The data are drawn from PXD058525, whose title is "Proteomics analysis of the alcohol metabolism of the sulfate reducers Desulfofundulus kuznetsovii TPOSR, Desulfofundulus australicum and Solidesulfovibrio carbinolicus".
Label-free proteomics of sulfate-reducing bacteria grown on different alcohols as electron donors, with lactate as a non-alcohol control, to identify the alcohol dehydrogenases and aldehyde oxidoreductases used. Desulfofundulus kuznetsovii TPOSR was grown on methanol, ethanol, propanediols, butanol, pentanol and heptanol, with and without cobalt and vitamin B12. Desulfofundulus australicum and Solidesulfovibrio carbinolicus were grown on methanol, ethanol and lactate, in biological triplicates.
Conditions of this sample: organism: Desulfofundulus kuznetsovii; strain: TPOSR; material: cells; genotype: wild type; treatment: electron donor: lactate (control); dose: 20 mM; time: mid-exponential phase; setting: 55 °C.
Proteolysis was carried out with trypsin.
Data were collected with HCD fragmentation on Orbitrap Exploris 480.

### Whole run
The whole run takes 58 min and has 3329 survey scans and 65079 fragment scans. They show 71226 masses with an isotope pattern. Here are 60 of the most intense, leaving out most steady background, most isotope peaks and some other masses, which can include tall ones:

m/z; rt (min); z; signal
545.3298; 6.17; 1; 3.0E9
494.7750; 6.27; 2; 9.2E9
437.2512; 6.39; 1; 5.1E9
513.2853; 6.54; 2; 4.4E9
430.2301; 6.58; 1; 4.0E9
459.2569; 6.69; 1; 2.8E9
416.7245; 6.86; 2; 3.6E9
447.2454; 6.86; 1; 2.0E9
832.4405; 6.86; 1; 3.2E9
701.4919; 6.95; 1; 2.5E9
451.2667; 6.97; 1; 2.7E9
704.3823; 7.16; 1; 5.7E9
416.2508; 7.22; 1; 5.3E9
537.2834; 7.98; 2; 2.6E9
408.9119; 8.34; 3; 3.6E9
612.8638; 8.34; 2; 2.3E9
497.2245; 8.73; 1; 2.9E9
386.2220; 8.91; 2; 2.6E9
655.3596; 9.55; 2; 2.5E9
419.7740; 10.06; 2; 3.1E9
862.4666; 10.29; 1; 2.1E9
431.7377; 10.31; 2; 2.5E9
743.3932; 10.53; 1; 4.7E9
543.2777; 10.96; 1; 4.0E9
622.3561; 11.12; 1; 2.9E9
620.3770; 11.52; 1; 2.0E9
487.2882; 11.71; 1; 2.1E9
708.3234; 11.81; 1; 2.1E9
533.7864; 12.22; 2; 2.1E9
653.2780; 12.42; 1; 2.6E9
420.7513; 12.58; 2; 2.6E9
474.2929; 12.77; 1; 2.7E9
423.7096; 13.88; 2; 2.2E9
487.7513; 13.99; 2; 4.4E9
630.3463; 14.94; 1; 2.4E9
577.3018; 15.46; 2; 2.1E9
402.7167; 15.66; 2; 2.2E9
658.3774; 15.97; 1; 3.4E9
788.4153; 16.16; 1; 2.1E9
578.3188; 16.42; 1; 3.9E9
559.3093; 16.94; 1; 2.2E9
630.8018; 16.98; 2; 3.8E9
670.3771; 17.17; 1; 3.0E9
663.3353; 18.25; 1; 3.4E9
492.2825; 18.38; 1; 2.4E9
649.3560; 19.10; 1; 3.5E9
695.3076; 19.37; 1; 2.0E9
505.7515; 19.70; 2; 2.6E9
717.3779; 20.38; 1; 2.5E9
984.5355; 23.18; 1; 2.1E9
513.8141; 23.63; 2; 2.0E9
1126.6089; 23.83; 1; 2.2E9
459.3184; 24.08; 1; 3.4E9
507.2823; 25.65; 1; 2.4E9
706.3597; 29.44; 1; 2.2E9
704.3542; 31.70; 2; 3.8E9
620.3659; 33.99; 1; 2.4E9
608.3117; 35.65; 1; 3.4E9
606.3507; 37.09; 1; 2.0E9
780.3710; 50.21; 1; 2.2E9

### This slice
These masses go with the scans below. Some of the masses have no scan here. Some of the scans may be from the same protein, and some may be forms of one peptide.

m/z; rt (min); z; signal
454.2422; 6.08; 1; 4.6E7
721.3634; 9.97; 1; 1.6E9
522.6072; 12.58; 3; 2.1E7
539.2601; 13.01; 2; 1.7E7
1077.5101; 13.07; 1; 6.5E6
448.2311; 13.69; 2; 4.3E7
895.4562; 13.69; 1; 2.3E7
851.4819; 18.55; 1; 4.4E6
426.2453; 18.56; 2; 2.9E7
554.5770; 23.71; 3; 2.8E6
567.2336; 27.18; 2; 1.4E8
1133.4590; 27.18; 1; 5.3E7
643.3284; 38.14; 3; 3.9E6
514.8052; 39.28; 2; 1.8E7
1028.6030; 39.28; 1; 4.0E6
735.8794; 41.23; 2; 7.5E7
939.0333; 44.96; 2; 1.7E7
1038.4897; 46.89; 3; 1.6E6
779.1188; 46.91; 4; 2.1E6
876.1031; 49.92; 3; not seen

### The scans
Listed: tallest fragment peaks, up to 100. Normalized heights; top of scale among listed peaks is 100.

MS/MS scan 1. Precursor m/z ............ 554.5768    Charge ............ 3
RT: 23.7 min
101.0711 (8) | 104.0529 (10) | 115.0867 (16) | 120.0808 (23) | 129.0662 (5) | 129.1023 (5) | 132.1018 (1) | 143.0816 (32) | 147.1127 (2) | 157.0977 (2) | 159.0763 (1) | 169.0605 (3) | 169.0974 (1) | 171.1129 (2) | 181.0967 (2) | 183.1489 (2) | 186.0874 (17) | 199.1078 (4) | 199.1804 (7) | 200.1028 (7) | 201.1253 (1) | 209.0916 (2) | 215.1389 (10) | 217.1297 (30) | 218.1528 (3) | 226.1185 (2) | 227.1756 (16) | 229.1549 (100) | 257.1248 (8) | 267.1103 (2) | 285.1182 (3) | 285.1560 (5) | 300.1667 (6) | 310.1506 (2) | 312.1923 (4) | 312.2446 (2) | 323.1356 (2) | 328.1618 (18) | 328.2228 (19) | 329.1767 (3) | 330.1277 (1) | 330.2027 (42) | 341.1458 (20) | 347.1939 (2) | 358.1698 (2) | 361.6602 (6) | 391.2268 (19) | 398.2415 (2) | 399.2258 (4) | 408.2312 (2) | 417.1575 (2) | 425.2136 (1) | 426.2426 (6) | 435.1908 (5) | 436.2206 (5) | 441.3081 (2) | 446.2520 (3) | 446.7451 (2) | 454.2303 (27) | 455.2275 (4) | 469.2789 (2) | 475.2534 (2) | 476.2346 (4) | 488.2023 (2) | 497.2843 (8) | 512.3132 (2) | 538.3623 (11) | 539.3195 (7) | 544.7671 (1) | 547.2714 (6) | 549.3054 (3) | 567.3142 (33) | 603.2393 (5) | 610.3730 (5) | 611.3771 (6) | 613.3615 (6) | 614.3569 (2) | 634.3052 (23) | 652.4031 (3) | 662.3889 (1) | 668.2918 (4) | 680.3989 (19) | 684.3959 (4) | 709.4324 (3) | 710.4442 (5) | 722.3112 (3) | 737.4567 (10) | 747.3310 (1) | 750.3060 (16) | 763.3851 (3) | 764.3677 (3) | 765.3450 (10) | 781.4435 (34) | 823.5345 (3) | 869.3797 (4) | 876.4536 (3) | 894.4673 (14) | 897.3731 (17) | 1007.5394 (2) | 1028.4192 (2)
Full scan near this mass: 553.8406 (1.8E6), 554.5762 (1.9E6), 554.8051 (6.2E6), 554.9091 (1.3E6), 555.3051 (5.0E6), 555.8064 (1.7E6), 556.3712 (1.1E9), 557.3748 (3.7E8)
Peptide: DTDRDFFMSAEEAK
Confidence in the match: firm, 99%
From: ATP-dependent Clp protease proteolytic subunit (clpP, A0A1M6IYQ1, Desulfofundulus thermosubterraneus)
Ions assigned:
147.11 → y1
218.15 → y2
347.19 → y3
476.23 → y4
547.27 → y5
634.31 → y6
765.35 → y7
603.24 → b5
750.31 → b6
897.37 → b7
1028.42 → b8
129.10 → y1-H2O
201.13 → y2-NH3
747.33 → y7-H2O
722.31 → a6
869.38 → a7
104.05 → imm(M)
120.08 → imm(F)

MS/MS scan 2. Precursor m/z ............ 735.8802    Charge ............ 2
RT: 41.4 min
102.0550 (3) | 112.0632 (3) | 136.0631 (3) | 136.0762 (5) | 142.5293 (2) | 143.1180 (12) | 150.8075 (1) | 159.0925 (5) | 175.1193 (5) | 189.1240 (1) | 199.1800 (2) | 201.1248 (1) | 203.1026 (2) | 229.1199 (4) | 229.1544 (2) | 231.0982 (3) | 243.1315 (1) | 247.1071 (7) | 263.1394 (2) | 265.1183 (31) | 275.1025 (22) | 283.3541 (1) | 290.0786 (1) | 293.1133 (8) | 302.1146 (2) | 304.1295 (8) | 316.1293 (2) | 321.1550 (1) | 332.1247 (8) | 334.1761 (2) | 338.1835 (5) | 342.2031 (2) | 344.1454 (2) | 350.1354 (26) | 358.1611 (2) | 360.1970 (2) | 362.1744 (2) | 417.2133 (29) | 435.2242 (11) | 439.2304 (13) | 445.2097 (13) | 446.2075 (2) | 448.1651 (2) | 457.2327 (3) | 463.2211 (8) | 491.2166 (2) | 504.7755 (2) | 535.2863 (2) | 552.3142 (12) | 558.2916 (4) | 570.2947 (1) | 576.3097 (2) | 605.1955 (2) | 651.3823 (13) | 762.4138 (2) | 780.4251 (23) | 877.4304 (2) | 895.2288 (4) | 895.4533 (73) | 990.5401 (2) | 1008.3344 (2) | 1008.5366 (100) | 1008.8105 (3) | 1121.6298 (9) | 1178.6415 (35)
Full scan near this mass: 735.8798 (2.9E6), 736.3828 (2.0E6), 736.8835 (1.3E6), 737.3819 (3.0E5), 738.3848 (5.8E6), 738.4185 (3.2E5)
Peptide: EYGIIDEVLTYR
Confidence in the match: firm, 99%
From: ATP-dependent Clp protease proteolytic subunit (clpP, A0A1M6IYQ1, Desulfofundulus thermosubterraneus)
Ions assigned:
175.12 → y1
338.18 → y2
439.23 → y3
552.31 → y4
651.38 → y5
780.43 → y6
895.45 → y7
1008.54 → y8
504.78 → y8^2
1121.63 → y9
1178.64 → y10
293.11 → b2
350.14 → b3
463.22 → b4
576.31 → b5
321.16 → y2-NH3
535.29 → y4-NH3
762.41 → y6-H2O
275.10 → b2-H2O
332.12 → b3-H2O
445.21 → b4-H2O
558.29 → b5-H2O
102.06 → a1
265.12 → a2
435.22 → a4
201.12 → int. ID-CO
229.12 → int. ID
334.18 → int. YGI
342.20 → int. IID
344.15 → int. DEV
358.16 → int. IDE
457.23 → int. IDEV
136.08 → imm(Y)

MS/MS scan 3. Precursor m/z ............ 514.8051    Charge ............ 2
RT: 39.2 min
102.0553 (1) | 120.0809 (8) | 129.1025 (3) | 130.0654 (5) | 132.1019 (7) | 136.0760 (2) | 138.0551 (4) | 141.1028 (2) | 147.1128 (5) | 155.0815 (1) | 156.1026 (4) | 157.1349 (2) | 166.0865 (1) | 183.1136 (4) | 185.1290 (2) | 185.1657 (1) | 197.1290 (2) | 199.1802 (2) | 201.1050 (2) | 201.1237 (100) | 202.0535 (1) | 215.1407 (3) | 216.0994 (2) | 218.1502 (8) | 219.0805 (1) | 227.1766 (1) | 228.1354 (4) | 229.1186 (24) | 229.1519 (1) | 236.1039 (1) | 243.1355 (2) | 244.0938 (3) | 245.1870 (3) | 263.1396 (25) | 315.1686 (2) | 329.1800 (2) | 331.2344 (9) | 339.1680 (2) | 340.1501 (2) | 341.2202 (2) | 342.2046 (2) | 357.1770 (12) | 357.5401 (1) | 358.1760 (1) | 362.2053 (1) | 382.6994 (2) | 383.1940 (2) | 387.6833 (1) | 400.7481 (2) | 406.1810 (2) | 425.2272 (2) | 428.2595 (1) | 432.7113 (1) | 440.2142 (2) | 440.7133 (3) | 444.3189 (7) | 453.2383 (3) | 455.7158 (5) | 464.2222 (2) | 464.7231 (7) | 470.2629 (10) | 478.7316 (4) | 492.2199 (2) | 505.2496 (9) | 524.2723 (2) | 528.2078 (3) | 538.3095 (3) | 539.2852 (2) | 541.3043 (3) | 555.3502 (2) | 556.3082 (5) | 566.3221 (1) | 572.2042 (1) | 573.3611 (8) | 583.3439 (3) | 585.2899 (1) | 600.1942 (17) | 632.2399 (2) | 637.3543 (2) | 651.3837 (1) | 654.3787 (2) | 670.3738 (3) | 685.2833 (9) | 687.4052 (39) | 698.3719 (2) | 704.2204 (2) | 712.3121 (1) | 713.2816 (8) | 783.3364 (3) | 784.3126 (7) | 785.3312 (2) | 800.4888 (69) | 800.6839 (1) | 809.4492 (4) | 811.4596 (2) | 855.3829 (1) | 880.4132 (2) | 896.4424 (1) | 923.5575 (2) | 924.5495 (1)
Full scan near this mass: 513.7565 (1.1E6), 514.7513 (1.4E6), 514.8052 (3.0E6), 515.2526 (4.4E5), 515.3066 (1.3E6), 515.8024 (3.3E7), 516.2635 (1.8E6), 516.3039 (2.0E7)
Peptide: DILNELLAK
Confidence in the match: firm, 99%
From: ATP-dependent Clp protease proteolytic subunit (clpP, A0A1M6IYQ1, Desulfofundulus thermosubterraneus)
Ions assigned:
147.11 → y1
218.15 → y2
331.23 → y3
444.32 → y4
573.36 → y5
687.41 → y6
800.49 → y7
400.75 → y7^2
229.12 → b2
342.20 → b3
585.29 → b5
698.37 → b6
811.46 → b7
129.10 → y1-H2O
555.35 → y5-H2O
670.37 → y6-NH3
201.12 → a2
157.13 → int. LA-CO
185.13 → int. LA
199.18 → int. IL-CO
215.14 → int. EL-CO
216.10 → int. NE-CO
227.18 → int. IL
228.14 → int. LN
243.14 → int. EL
244.09 → int. NE
339.17 → int. LNE-H2O
341.22 → int. ILN
357.18 → int. LNE
470.26 → int. ILNE
102.06 → imm(E)

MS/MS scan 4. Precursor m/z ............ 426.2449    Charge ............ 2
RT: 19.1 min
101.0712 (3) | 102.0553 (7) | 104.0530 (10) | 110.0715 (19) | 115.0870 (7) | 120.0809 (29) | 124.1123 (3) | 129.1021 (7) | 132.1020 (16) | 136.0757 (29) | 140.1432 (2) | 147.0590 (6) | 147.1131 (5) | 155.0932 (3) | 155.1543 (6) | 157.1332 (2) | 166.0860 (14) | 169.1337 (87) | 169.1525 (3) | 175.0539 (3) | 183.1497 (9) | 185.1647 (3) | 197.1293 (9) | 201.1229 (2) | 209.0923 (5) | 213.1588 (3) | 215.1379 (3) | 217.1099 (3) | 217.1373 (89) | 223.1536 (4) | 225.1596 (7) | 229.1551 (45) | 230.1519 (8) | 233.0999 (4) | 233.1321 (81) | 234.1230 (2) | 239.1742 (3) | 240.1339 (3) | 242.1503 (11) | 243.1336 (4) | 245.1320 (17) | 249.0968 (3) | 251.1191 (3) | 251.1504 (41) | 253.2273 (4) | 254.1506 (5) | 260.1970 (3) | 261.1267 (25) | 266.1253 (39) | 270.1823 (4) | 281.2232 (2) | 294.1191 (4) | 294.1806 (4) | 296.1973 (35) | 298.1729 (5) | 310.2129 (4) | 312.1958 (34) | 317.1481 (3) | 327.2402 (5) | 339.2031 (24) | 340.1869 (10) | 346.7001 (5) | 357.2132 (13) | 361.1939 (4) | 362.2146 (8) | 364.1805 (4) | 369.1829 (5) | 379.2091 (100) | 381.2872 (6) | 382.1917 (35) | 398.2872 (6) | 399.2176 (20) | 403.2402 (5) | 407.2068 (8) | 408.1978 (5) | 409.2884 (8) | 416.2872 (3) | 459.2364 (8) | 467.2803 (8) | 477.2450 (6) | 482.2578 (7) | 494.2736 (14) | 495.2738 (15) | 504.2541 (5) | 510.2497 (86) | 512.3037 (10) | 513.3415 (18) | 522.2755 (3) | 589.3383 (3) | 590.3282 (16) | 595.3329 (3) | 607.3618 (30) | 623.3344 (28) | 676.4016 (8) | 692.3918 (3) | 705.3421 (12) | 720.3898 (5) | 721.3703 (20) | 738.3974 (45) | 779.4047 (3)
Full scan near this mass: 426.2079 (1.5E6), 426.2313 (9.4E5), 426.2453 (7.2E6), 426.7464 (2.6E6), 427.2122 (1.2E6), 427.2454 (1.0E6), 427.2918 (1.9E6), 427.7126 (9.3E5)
Peptide: IMLHQPL
Confidence in the match: firm, 99%
From: ATP-dependent Clp protease proteolytic subunit (clpP, A0A1M6IYQ1, Desulfofundulus thermosubterraneus)
Ions assigned:
132.10 → y1
229.16 → y2
357.21 → y3
494.27 → y4
607.36 → y5
738.40 → y6
245.13 → b2
495.27 → b4
623.33 → b5
720.39 → b6
339.20 → y3-H2O
340.19 → y3-NH3
477.25 → y4-NH3
590.33 → y5-NH3
721.37 → y6-NH3
217.14 → a2
467.28 → a4
692.39 → a6
379.21 → int. LHQ
382.19 → int. MLH
510.25 → int. MLHQ
101.07 → imm(Q)
104.05 → imm(M)
110.07 → imm(H)

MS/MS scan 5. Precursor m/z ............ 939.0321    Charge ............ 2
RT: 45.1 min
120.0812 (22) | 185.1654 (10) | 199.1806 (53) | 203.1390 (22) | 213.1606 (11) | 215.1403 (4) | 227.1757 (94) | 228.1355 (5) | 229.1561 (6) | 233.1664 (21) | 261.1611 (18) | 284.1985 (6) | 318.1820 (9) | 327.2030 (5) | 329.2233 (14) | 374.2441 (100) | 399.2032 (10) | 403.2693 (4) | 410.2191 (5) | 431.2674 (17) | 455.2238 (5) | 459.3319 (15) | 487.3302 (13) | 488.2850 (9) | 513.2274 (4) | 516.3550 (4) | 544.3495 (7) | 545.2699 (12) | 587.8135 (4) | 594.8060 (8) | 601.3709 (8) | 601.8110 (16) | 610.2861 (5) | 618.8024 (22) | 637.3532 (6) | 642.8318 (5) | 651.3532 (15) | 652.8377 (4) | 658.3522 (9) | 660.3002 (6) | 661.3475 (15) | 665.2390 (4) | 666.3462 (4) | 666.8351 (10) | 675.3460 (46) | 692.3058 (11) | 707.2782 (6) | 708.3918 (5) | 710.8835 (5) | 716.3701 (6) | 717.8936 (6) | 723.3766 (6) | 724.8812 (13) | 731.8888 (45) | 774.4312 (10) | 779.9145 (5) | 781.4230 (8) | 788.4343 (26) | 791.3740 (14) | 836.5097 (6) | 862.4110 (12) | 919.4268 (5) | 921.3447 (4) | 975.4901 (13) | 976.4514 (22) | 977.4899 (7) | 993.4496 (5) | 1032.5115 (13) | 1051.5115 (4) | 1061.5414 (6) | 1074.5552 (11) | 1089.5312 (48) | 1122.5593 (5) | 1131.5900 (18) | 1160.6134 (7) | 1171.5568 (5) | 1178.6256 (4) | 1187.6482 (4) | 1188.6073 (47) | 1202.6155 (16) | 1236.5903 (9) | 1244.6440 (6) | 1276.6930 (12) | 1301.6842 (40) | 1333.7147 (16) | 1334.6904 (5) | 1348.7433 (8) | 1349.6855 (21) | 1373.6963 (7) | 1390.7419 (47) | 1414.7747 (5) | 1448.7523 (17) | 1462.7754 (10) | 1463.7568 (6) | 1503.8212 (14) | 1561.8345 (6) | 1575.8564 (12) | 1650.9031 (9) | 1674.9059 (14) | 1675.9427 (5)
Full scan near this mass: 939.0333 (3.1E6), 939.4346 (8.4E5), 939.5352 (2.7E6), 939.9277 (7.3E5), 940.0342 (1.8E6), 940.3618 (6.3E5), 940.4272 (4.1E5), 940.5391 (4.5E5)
Peptide: IIFIGGPIDDHVANLVIA
Confidence in the match: firm, 99%
From: ATP-dependent Clp protease proteolytic subunit (clpP, A0A1M6IYQ1, Desulfofundulus thermosubterraneus)
Ions assigned:
203.14 → y2
836.51 → y8
1276.69 → y12
1333.71 → y13
1390.74 → y14
1503.82 → y15
1650.90 → y16
227.18 → b2
374.24 → b3
487.33 → b4
544.35 → b5
601.37 → b6
1178.63 → b11
1348.74 → b13
1462.78 → b14
731.89 → b14^2
1575.86 → b15
788.43 → b15^2
1674.91 → b16
284.20 → y3-H2O
658.35 → y13-H2O^2
1373.70 → y14-NH3
1160.61 → b11-H2O
723.38 → b14-NH3^2
779.91 → b15-NH3^2
199.18 → a2
459.33 → a4
516.36 → a5
185.17 → int. LV-CO
213.16 → int. LV
228.14 → int. NL
233.17 → int. IF-CO
261.16 → int. IF
318.18 → int. FIG
327.20 → int. NLV
431.27 → int. IFIG
120.08 → imm(F)

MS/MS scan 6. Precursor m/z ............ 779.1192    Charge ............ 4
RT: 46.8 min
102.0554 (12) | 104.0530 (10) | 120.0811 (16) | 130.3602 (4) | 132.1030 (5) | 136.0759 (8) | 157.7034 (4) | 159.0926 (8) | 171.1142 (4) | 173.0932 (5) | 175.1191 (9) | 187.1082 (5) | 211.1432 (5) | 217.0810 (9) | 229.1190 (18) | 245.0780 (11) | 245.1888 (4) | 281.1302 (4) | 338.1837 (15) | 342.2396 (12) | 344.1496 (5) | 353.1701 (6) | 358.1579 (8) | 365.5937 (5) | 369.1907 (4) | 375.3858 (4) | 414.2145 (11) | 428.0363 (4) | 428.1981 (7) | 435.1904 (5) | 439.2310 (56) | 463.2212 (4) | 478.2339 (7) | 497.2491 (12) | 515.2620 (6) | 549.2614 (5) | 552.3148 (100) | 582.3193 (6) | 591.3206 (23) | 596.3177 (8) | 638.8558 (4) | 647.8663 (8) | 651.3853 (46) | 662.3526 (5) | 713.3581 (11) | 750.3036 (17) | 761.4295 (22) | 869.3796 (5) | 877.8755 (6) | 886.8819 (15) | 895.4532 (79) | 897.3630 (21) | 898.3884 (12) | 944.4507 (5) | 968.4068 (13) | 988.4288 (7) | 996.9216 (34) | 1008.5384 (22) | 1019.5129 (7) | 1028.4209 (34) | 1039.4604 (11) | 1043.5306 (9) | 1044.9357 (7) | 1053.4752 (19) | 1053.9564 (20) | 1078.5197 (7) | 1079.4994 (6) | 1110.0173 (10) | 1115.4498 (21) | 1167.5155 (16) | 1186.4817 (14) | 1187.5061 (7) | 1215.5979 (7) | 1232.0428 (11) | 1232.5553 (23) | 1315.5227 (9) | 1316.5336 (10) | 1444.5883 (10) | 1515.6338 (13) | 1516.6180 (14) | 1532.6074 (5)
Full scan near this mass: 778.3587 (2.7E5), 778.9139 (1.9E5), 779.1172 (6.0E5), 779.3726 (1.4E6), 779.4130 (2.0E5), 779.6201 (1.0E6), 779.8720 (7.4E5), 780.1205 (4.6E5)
Against scan 1, the neutral mass is about 1451.74 Da heavier. Recurring here: that scan's b6, b7 and b8.
Peptide: DTDRDFFMSAEEAKEYGIIDEVLTYR
Confidence in the match: firm, 99%
From: ATP-dependent Clp protease proteolytic subunit (clpP, A0A1M6IYQ1, Desulfofundulus thermosubterraneus)
Ions assigned:
175.12 → y1
338.18 → y2
439.23 → y3
552.31 → y4
651.39 → y5
895.45 → y7
1008.54 → y8
1043.53 → y18^2
217.08 → b2
750.30 → b6
897.36 → b7
1028.42 → b8
1115.45 → b9
1186.48 → b10
1315.52 → b11
1444.59 → b12
1515.63 → b13
886.88 → b15^2
968.41 → b16^2
996.92 → b17^2
1053.48 → b18^2
1110.02 → b19^2
1167.52 → b20^2
1232.04 → b21^2
662.35 → y11-H2O^2
877.88 → b15-H2O^2
1044.94 → b18-NH3^2
869.38 → a7
171.11 → int. GI
229.12 → int. ID
245.08 → int. DE
463.22 → int. EYGI
478.23 → int. KEYG
102.06 → imm(E)
104.05 → imm(M)
120.08 → imm(F)
136.08 → imm(Y)
1232.56 → b21^2+i
1316.53 → b11+i

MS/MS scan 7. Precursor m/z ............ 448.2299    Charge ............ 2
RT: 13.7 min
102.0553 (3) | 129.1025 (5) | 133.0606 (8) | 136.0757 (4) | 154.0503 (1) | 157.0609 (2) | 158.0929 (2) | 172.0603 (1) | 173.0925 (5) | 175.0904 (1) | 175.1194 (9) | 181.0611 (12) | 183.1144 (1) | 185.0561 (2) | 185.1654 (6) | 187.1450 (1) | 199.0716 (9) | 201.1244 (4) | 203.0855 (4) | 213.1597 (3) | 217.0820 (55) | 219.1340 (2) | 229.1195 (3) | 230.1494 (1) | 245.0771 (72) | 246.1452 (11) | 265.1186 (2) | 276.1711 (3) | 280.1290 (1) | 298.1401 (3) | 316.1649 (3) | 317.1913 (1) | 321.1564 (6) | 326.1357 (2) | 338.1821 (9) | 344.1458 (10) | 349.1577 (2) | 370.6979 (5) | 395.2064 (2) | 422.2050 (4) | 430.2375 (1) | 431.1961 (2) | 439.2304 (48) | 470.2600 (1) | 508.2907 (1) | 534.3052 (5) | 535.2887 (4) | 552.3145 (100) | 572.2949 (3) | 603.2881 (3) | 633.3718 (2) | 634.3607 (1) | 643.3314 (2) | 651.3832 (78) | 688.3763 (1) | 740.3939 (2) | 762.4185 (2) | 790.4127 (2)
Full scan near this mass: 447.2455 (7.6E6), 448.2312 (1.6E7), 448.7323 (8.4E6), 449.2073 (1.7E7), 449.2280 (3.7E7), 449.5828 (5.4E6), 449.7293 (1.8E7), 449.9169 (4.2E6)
Compared with scan 2, this peptide measures about 575.30 Da lighter. The peaks in common include that scan's y1, y2, y3, y4 and y5.
Peptide: DEVLTYR
Confidence in the match: firm, 99%
From: ATP-dependent Clp protease proteolytic subunit (clpP, A0A1M6IYQ1, Desulfofundulus thermosubterraneus)
Ions assigned:
175.12 → y1
338.18 → y2
439.23 → y3
552.31 → y4
651.38 → y5
245.08 → b2
344.15 → b3
158.09 → y1-NH3
321.16 → y2-NH3
422.21 → y3-NH3
534.31 → y4-H2O
535.29 → y4-NH3
633.37 → y5-H2O
634.36 → y5-NH3
317.19 → y5-H2O^2
762.42 → y6-H2O
326.14 → b3-H2O
217.08 → a2
185.17 → int. VL-CO
201.12 → int. EV-CO
213.16 → int. VL
229.12 → int. EV
265.12 → int. TY
102.06 → imm(E)
136.08 → imm(Y)

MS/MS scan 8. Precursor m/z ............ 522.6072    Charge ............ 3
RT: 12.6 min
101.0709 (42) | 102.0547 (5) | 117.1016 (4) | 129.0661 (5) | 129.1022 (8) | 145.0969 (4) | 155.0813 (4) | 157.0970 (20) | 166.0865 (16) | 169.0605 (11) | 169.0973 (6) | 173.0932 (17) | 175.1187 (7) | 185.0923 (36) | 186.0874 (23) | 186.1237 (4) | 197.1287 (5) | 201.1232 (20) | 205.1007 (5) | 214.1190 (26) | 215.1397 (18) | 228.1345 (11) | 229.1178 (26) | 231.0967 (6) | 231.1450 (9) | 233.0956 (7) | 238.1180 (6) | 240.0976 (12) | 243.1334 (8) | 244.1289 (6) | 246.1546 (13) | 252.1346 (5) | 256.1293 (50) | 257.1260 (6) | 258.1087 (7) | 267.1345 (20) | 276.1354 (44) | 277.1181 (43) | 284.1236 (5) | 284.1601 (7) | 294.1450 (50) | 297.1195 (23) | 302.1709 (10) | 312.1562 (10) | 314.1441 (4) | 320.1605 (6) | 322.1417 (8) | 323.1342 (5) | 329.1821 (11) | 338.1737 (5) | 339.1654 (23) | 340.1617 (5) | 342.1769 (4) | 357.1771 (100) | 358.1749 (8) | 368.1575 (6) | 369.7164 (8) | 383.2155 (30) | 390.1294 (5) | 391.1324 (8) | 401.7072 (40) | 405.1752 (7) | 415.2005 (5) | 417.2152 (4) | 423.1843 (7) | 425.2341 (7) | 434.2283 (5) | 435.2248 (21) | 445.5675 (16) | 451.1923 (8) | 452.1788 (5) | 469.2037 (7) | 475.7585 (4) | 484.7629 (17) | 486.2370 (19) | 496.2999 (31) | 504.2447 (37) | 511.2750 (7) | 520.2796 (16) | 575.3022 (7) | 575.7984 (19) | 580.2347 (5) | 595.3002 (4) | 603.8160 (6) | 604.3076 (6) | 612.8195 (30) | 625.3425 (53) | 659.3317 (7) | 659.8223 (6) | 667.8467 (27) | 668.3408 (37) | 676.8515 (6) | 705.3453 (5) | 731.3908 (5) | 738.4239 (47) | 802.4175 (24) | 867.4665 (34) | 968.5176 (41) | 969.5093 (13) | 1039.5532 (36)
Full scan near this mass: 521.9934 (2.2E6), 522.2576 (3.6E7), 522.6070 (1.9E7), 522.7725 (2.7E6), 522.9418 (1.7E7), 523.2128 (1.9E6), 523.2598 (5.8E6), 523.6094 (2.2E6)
Peptide: GGVQGQATEIEIHAR
Confidence in the match: firm, 99%
From: ATP-dependent Clp protease proteolytic subunit (clpP, A0A1M6IYQ1, Desulfofundulus thermosubterraneus)
Ions assigned:
175.12 → y1
246.15 → y2
383.22 → y3
496.30 → y4
625.34 → y5
738.42 → y6
369.72 → y6^2
867.47 → y7
968.52 → y8
484.76 → y8^2
1039.55 → y9
520.28 → y9^2
612.82 → y11^2
676.85 → y12^2
214.12 → b3
342.18 → b4
425.23 → y7-H2O^2
475.76 → y8-H2O^2
511.28 → y9-H2O^2
575.30 → y10-H2O^2
575.80 → y10-NH3^2
603.82 → y11-H2O^2
604.31 → y11-NH3^2
667.85 → y12-H2O^2
668.34 → y12-NH3^2
186.12 → a3
257.13 → int. GQA
314.14 → int. QGQ
358.17 → int. GQAT
101.07 → imm(Q)
102.05 → imm(E)

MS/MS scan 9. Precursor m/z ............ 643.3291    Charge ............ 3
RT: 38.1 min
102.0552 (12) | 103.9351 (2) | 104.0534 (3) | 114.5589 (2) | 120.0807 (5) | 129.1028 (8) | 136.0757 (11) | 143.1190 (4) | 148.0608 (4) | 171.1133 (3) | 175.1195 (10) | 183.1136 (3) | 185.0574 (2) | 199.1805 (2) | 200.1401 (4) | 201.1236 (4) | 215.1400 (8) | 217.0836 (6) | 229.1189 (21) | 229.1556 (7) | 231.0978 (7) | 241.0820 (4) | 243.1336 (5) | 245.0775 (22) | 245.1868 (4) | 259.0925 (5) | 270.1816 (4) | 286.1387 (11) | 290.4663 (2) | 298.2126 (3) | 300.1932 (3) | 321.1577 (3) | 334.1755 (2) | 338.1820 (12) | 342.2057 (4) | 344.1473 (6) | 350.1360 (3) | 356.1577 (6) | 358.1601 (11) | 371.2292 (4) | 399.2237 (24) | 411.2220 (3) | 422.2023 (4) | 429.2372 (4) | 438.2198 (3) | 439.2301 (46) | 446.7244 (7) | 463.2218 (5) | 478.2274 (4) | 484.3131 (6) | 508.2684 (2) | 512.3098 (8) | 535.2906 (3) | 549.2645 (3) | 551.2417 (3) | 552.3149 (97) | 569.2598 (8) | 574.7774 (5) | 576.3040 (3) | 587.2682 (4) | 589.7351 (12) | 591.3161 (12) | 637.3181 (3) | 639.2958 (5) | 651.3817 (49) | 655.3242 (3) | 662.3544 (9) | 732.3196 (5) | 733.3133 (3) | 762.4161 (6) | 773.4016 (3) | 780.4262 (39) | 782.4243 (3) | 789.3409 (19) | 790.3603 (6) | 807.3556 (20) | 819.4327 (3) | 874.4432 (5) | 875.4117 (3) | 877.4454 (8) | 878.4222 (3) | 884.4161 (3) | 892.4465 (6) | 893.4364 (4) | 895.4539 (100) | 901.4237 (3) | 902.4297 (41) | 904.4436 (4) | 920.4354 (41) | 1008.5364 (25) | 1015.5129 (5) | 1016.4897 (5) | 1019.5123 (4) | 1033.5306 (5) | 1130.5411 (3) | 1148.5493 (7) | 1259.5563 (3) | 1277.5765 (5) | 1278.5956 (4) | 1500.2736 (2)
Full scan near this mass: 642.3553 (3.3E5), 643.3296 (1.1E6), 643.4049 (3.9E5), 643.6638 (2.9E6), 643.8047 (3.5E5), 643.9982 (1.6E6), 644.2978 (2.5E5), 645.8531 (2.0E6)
Against scan 2, this peptide measures about 457.22 Da heavier. Shared peaks include scan 2's y1, y2, y3, y4, y5, y6, y7 and y8. Shifted by that mass: that scan's b3 to 807.36 (b7 here), b4 to 920.44 (b8 here), b5 to 1033.53 (b9 here).
Peptide: EEAKEYGIIDEVLTYR
Confidence in the match: firm, 99%
From: ATP-dependent Clp protease proteolytic subunit (clpP, A0A1M6IYQ1, Desulfofundulus thermosubterraneus)
Ions assigned:
175.12 → y1
338.18 → y2
439.23 → y3
552.31 → y4
651.38 → y5
780.43 → y6
895.45 → y7
1008.54 → y8
259.09 → b2
587.27 → b5
807.36 → b7
920.44 → b8
1033.53 → b9
1148.55 → b10
574.78 → b10^2
639.30 → b11^2
321.16 → y2-NH3
422.20 → y3-NH3
535.29 → y4-NH3
762.42 → y6-H2O
878.42 → y7-NH3
662.35 → y11-H2O^2
241.08 → b2-H2O
569.26 → b5-H2O
732.32 → b6-H2O
789.34 → b7-H2O
902.43 → b8-H2O
1015.51 → b9-H2O
1016.49 → b9-NH3
1130.54 → b10-H2O
102.06 → a1
231.10 → a2
892.45 → a8
637.32 → prec-H2O^3
143.12 → int. GI-CO
171.11 → int. GI
200.14 → int. AK
201.12 → int. ID-CO
215.14 → int. LT
217.08 → int. DE-CO
229.12 → int. ID
245.08 → int. DE
334.18 → int. YGI
342.21 → int. IID
344.15 → int. DEV
350.14 → int. EYG
358.16 → int. IDE
399.22 → int. GIID
463.22 → int. EYGI
478.23 → int. KEYG
136.08 → imm(Y)

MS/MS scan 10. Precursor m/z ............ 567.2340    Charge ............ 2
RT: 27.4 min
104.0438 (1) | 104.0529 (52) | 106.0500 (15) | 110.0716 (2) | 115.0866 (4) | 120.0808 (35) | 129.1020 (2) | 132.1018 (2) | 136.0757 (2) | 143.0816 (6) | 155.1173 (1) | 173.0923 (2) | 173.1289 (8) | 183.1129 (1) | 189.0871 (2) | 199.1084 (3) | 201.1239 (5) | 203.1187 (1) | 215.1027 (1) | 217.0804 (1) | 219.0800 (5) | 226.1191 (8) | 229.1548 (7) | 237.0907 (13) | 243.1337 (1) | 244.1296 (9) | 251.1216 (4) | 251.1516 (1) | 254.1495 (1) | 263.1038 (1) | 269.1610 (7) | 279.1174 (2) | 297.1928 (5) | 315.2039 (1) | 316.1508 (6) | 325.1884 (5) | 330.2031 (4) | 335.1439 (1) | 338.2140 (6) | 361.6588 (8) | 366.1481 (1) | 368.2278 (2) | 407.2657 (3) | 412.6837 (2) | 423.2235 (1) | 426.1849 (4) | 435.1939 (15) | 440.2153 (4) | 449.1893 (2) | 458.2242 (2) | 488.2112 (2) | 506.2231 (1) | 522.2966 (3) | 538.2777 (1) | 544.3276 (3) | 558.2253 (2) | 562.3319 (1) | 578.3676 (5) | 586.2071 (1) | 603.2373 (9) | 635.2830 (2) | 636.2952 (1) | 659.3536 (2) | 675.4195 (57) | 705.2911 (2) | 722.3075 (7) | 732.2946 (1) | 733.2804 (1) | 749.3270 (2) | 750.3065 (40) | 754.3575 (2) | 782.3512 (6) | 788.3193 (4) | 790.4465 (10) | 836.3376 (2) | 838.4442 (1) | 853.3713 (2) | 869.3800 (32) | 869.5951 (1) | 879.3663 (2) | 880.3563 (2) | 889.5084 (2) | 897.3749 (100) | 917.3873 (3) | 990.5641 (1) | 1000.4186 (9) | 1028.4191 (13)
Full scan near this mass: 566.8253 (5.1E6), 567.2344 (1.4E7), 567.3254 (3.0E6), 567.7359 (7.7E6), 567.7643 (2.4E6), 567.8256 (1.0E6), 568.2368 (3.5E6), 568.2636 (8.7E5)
Against scan 1, the neutral mass is about 528.26 Da lighter. Recurring here: that scan's b5, b6, b7 and b8. Shifted by that mass: that scan's y6 to 106.05 (y1 here), y7 to 237.09 (y2 here).
Peptide: DTDRDFFMS
Confidence in the match: firm, 99%
From: ATP-dependent Clp protease proteolytic subunit (clpP, A0A1M6IYQ1, Desulfofundulus thermosubterraneus)
Ions assigned:
106.05 → y1
237.09 → y2
917.39 → y7
217.08 → b2
488.21 → b4
603.24 → b5
750.31 → b6
897.37 → b7
449.19 → b7^2
1028.42 → b8
219.08 → y2-H2O
366.15 → y3-H2O
1000.42 → y8-H2O
586.21 → b5-NH3
732.29 → b6-H2O
733.28 → b6-NH3
879.37 → b7-H2O
880.36 → b7-NH3
189.09 → a2
722.31 → a6
869.38 → a7
558.23 → prec-H2O^2
251.12 → int. FM-CO
263.10 → int. DF
279.12 → int. FM
426.18 → int. FFM
104.05 → imm(M)
120.08 → imm(F)

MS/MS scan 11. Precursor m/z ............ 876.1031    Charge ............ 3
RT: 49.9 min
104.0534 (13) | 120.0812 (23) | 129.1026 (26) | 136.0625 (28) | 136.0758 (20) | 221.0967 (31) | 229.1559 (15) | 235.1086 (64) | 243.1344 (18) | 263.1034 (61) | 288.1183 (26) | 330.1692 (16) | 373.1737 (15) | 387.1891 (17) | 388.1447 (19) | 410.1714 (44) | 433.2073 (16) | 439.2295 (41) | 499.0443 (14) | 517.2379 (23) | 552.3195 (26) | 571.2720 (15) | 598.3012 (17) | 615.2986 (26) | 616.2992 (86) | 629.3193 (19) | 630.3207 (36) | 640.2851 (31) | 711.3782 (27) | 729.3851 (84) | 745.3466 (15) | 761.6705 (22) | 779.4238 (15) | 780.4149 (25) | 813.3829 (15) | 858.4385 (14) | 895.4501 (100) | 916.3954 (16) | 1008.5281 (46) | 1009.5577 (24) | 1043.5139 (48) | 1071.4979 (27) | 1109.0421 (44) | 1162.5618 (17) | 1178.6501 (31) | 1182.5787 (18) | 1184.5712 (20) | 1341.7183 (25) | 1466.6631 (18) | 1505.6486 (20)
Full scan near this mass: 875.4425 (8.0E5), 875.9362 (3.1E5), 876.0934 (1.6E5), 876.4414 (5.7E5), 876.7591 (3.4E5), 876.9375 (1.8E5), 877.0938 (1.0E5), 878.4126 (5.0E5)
Relative to scan 2, the neutral mass is about 1155.54 Da heavier. The peaks in common include that scan's y3, y4, y6, y7, y8 and y10. Shifted by that mass: that scan's b3 to 1505.65 (b13 here).
Peptide: DFFMSAQ(deam)EAKEYGIIDEVLTYR
Confidence in the match: good, 90%
From: a variant or close relative of ATP-dependent Clp protease proteolytic subunit (clpP, A0A1M6IYQ1, Desulfofundulus thermosubterraneus)
Ions assigned:
439.23 → y3
552.32 → y4
780.41 → y6
895.45 → y7
1008.53 → y8
1178.65 → y10
1341.72 → y11
1043.51 → y18^2
1109.04 → y19^2
1182.58 → y20^2
263.10 → b2
410.17 → b3
1505.65 → b13
235.11 → a2
288.12 → int. SAQ(deam)
104.05 → imm(M)
120.08 → imm(F)
136.08 → imm(Y)

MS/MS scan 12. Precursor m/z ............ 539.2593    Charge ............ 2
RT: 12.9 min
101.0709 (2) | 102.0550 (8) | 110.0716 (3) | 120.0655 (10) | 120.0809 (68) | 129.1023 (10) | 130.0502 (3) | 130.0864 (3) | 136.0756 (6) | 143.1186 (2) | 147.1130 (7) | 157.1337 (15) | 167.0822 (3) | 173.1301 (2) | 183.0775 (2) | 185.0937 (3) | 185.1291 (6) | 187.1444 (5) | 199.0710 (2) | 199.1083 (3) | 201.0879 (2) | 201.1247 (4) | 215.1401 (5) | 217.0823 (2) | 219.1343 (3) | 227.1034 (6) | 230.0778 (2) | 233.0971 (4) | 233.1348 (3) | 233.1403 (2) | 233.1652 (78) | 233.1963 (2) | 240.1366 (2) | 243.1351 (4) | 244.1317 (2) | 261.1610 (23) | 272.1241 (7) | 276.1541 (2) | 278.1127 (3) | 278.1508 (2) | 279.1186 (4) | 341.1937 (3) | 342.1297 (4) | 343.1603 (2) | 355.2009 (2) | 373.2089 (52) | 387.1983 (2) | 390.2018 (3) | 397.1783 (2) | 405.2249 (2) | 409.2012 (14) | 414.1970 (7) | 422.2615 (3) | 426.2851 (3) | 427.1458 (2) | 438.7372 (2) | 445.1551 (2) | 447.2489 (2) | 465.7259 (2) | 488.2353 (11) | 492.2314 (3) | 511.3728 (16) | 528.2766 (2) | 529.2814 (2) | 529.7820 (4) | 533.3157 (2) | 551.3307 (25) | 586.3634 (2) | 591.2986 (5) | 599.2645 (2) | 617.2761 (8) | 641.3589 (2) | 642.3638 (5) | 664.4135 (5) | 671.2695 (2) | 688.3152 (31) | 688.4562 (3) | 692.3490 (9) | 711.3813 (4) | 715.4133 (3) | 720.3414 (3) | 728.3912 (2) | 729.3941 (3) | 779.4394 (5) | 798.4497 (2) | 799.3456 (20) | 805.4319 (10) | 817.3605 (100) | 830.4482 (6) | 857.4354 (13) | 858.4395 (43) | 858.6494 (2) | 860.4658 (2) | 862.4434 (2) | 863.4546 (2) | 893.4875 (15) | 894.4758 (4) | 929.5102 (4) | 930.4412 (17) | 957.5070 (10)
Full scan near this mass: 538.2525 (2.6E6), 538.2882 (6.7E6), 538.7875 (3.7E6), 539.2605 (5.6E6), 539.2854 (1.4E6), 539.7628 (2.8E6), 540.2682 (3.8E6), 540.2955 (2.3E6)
Peptide: FLEAEDPEK
Confidence in the match: firm, 99%
From: ATP-dependent Clp protease proteolytic subunit (clpP, A0A1M6IYQ1, Desulfofundulus thermosubterraneus)
Ions assigned:
147.11 → y1
276.15 → y2
373.21 → y3
488.24 → y4
617.28 → y5
688.32 → y6
817.36 → y7
930.44 → y8
465.73 → y8^2
261.16 → b2
390.20 → b3
129.10 → y1-H2O
130.09 → y1-NH3
355.20 → y3-H2O
599.26 → y5-H2O
799.35 → y7-H2O
233.17 → a2
183.08 → int. EA-H2O
199.11 → int. PE-CO
201.09 → int. EA
215.14 → int. LE-CO
227.10 → int. PE
243.14 → int. LE
342.13 → int. EDP
445.16 → int. EAED
102.06 → imm(E)
120.08 → imm(F)

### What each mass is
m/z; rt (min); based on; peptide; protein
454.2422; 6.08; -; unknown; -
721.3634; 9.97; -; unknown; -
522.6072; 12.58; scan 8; GGVQGQATEIEIHAR; clpP
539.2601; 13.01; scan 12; FLEAEDPEK; clpP
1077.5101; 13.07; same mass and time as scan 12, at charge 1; FLEAEDPEK; clpP
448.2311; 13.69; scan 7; DEVLTYR; clpP
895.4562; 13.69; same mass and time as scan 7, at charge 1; DEVLTYR; clpP
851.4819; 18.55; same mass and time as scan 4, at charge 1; IMLHQPL; clpP
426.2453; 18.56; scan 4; IMLHQPL; clpP
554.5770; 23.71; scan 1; DTDRDFFMSAEEAK; clpP
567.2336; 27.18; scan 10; DTDRDFFMS; clpP
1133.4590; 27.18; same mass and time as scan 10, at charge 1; DTDRDFFMS; clpP
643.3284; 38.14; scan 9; EEAKEYGIIDEVLTYR; clpP
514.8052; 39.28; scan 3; DILNELLAK; clpP
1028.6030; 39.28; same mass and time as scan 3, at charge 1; DILNELLAK; clpP
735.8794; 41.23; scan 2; EYGIIDEVLTYR; clpP
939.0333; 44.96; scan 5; IIFIGGPIDDHVANLVIA; clpP
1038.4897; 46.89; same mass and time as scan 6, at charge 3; DTDRDFFMSAEEAKEYGIIDEVLTYR; clpP
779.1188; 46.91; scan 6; DTDRDFFMSAEEAKEYGIIDEVLTYR; clpP
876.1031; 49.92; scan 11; DFFMSAQ(deam)EAKEYGIIDEVLTYR; a variant or close relative of clpP

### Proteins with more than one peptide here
- Scans 1, 2, 3, 4, 5, 6, 7, 8, 9, 10, 11 and 12: 12 peptides of ATP-dependent Clp protease proteolytic subunit (clpP, A0A1M6IYQ1, Desulfofundulus thermosubterraneus) or of its close relatives.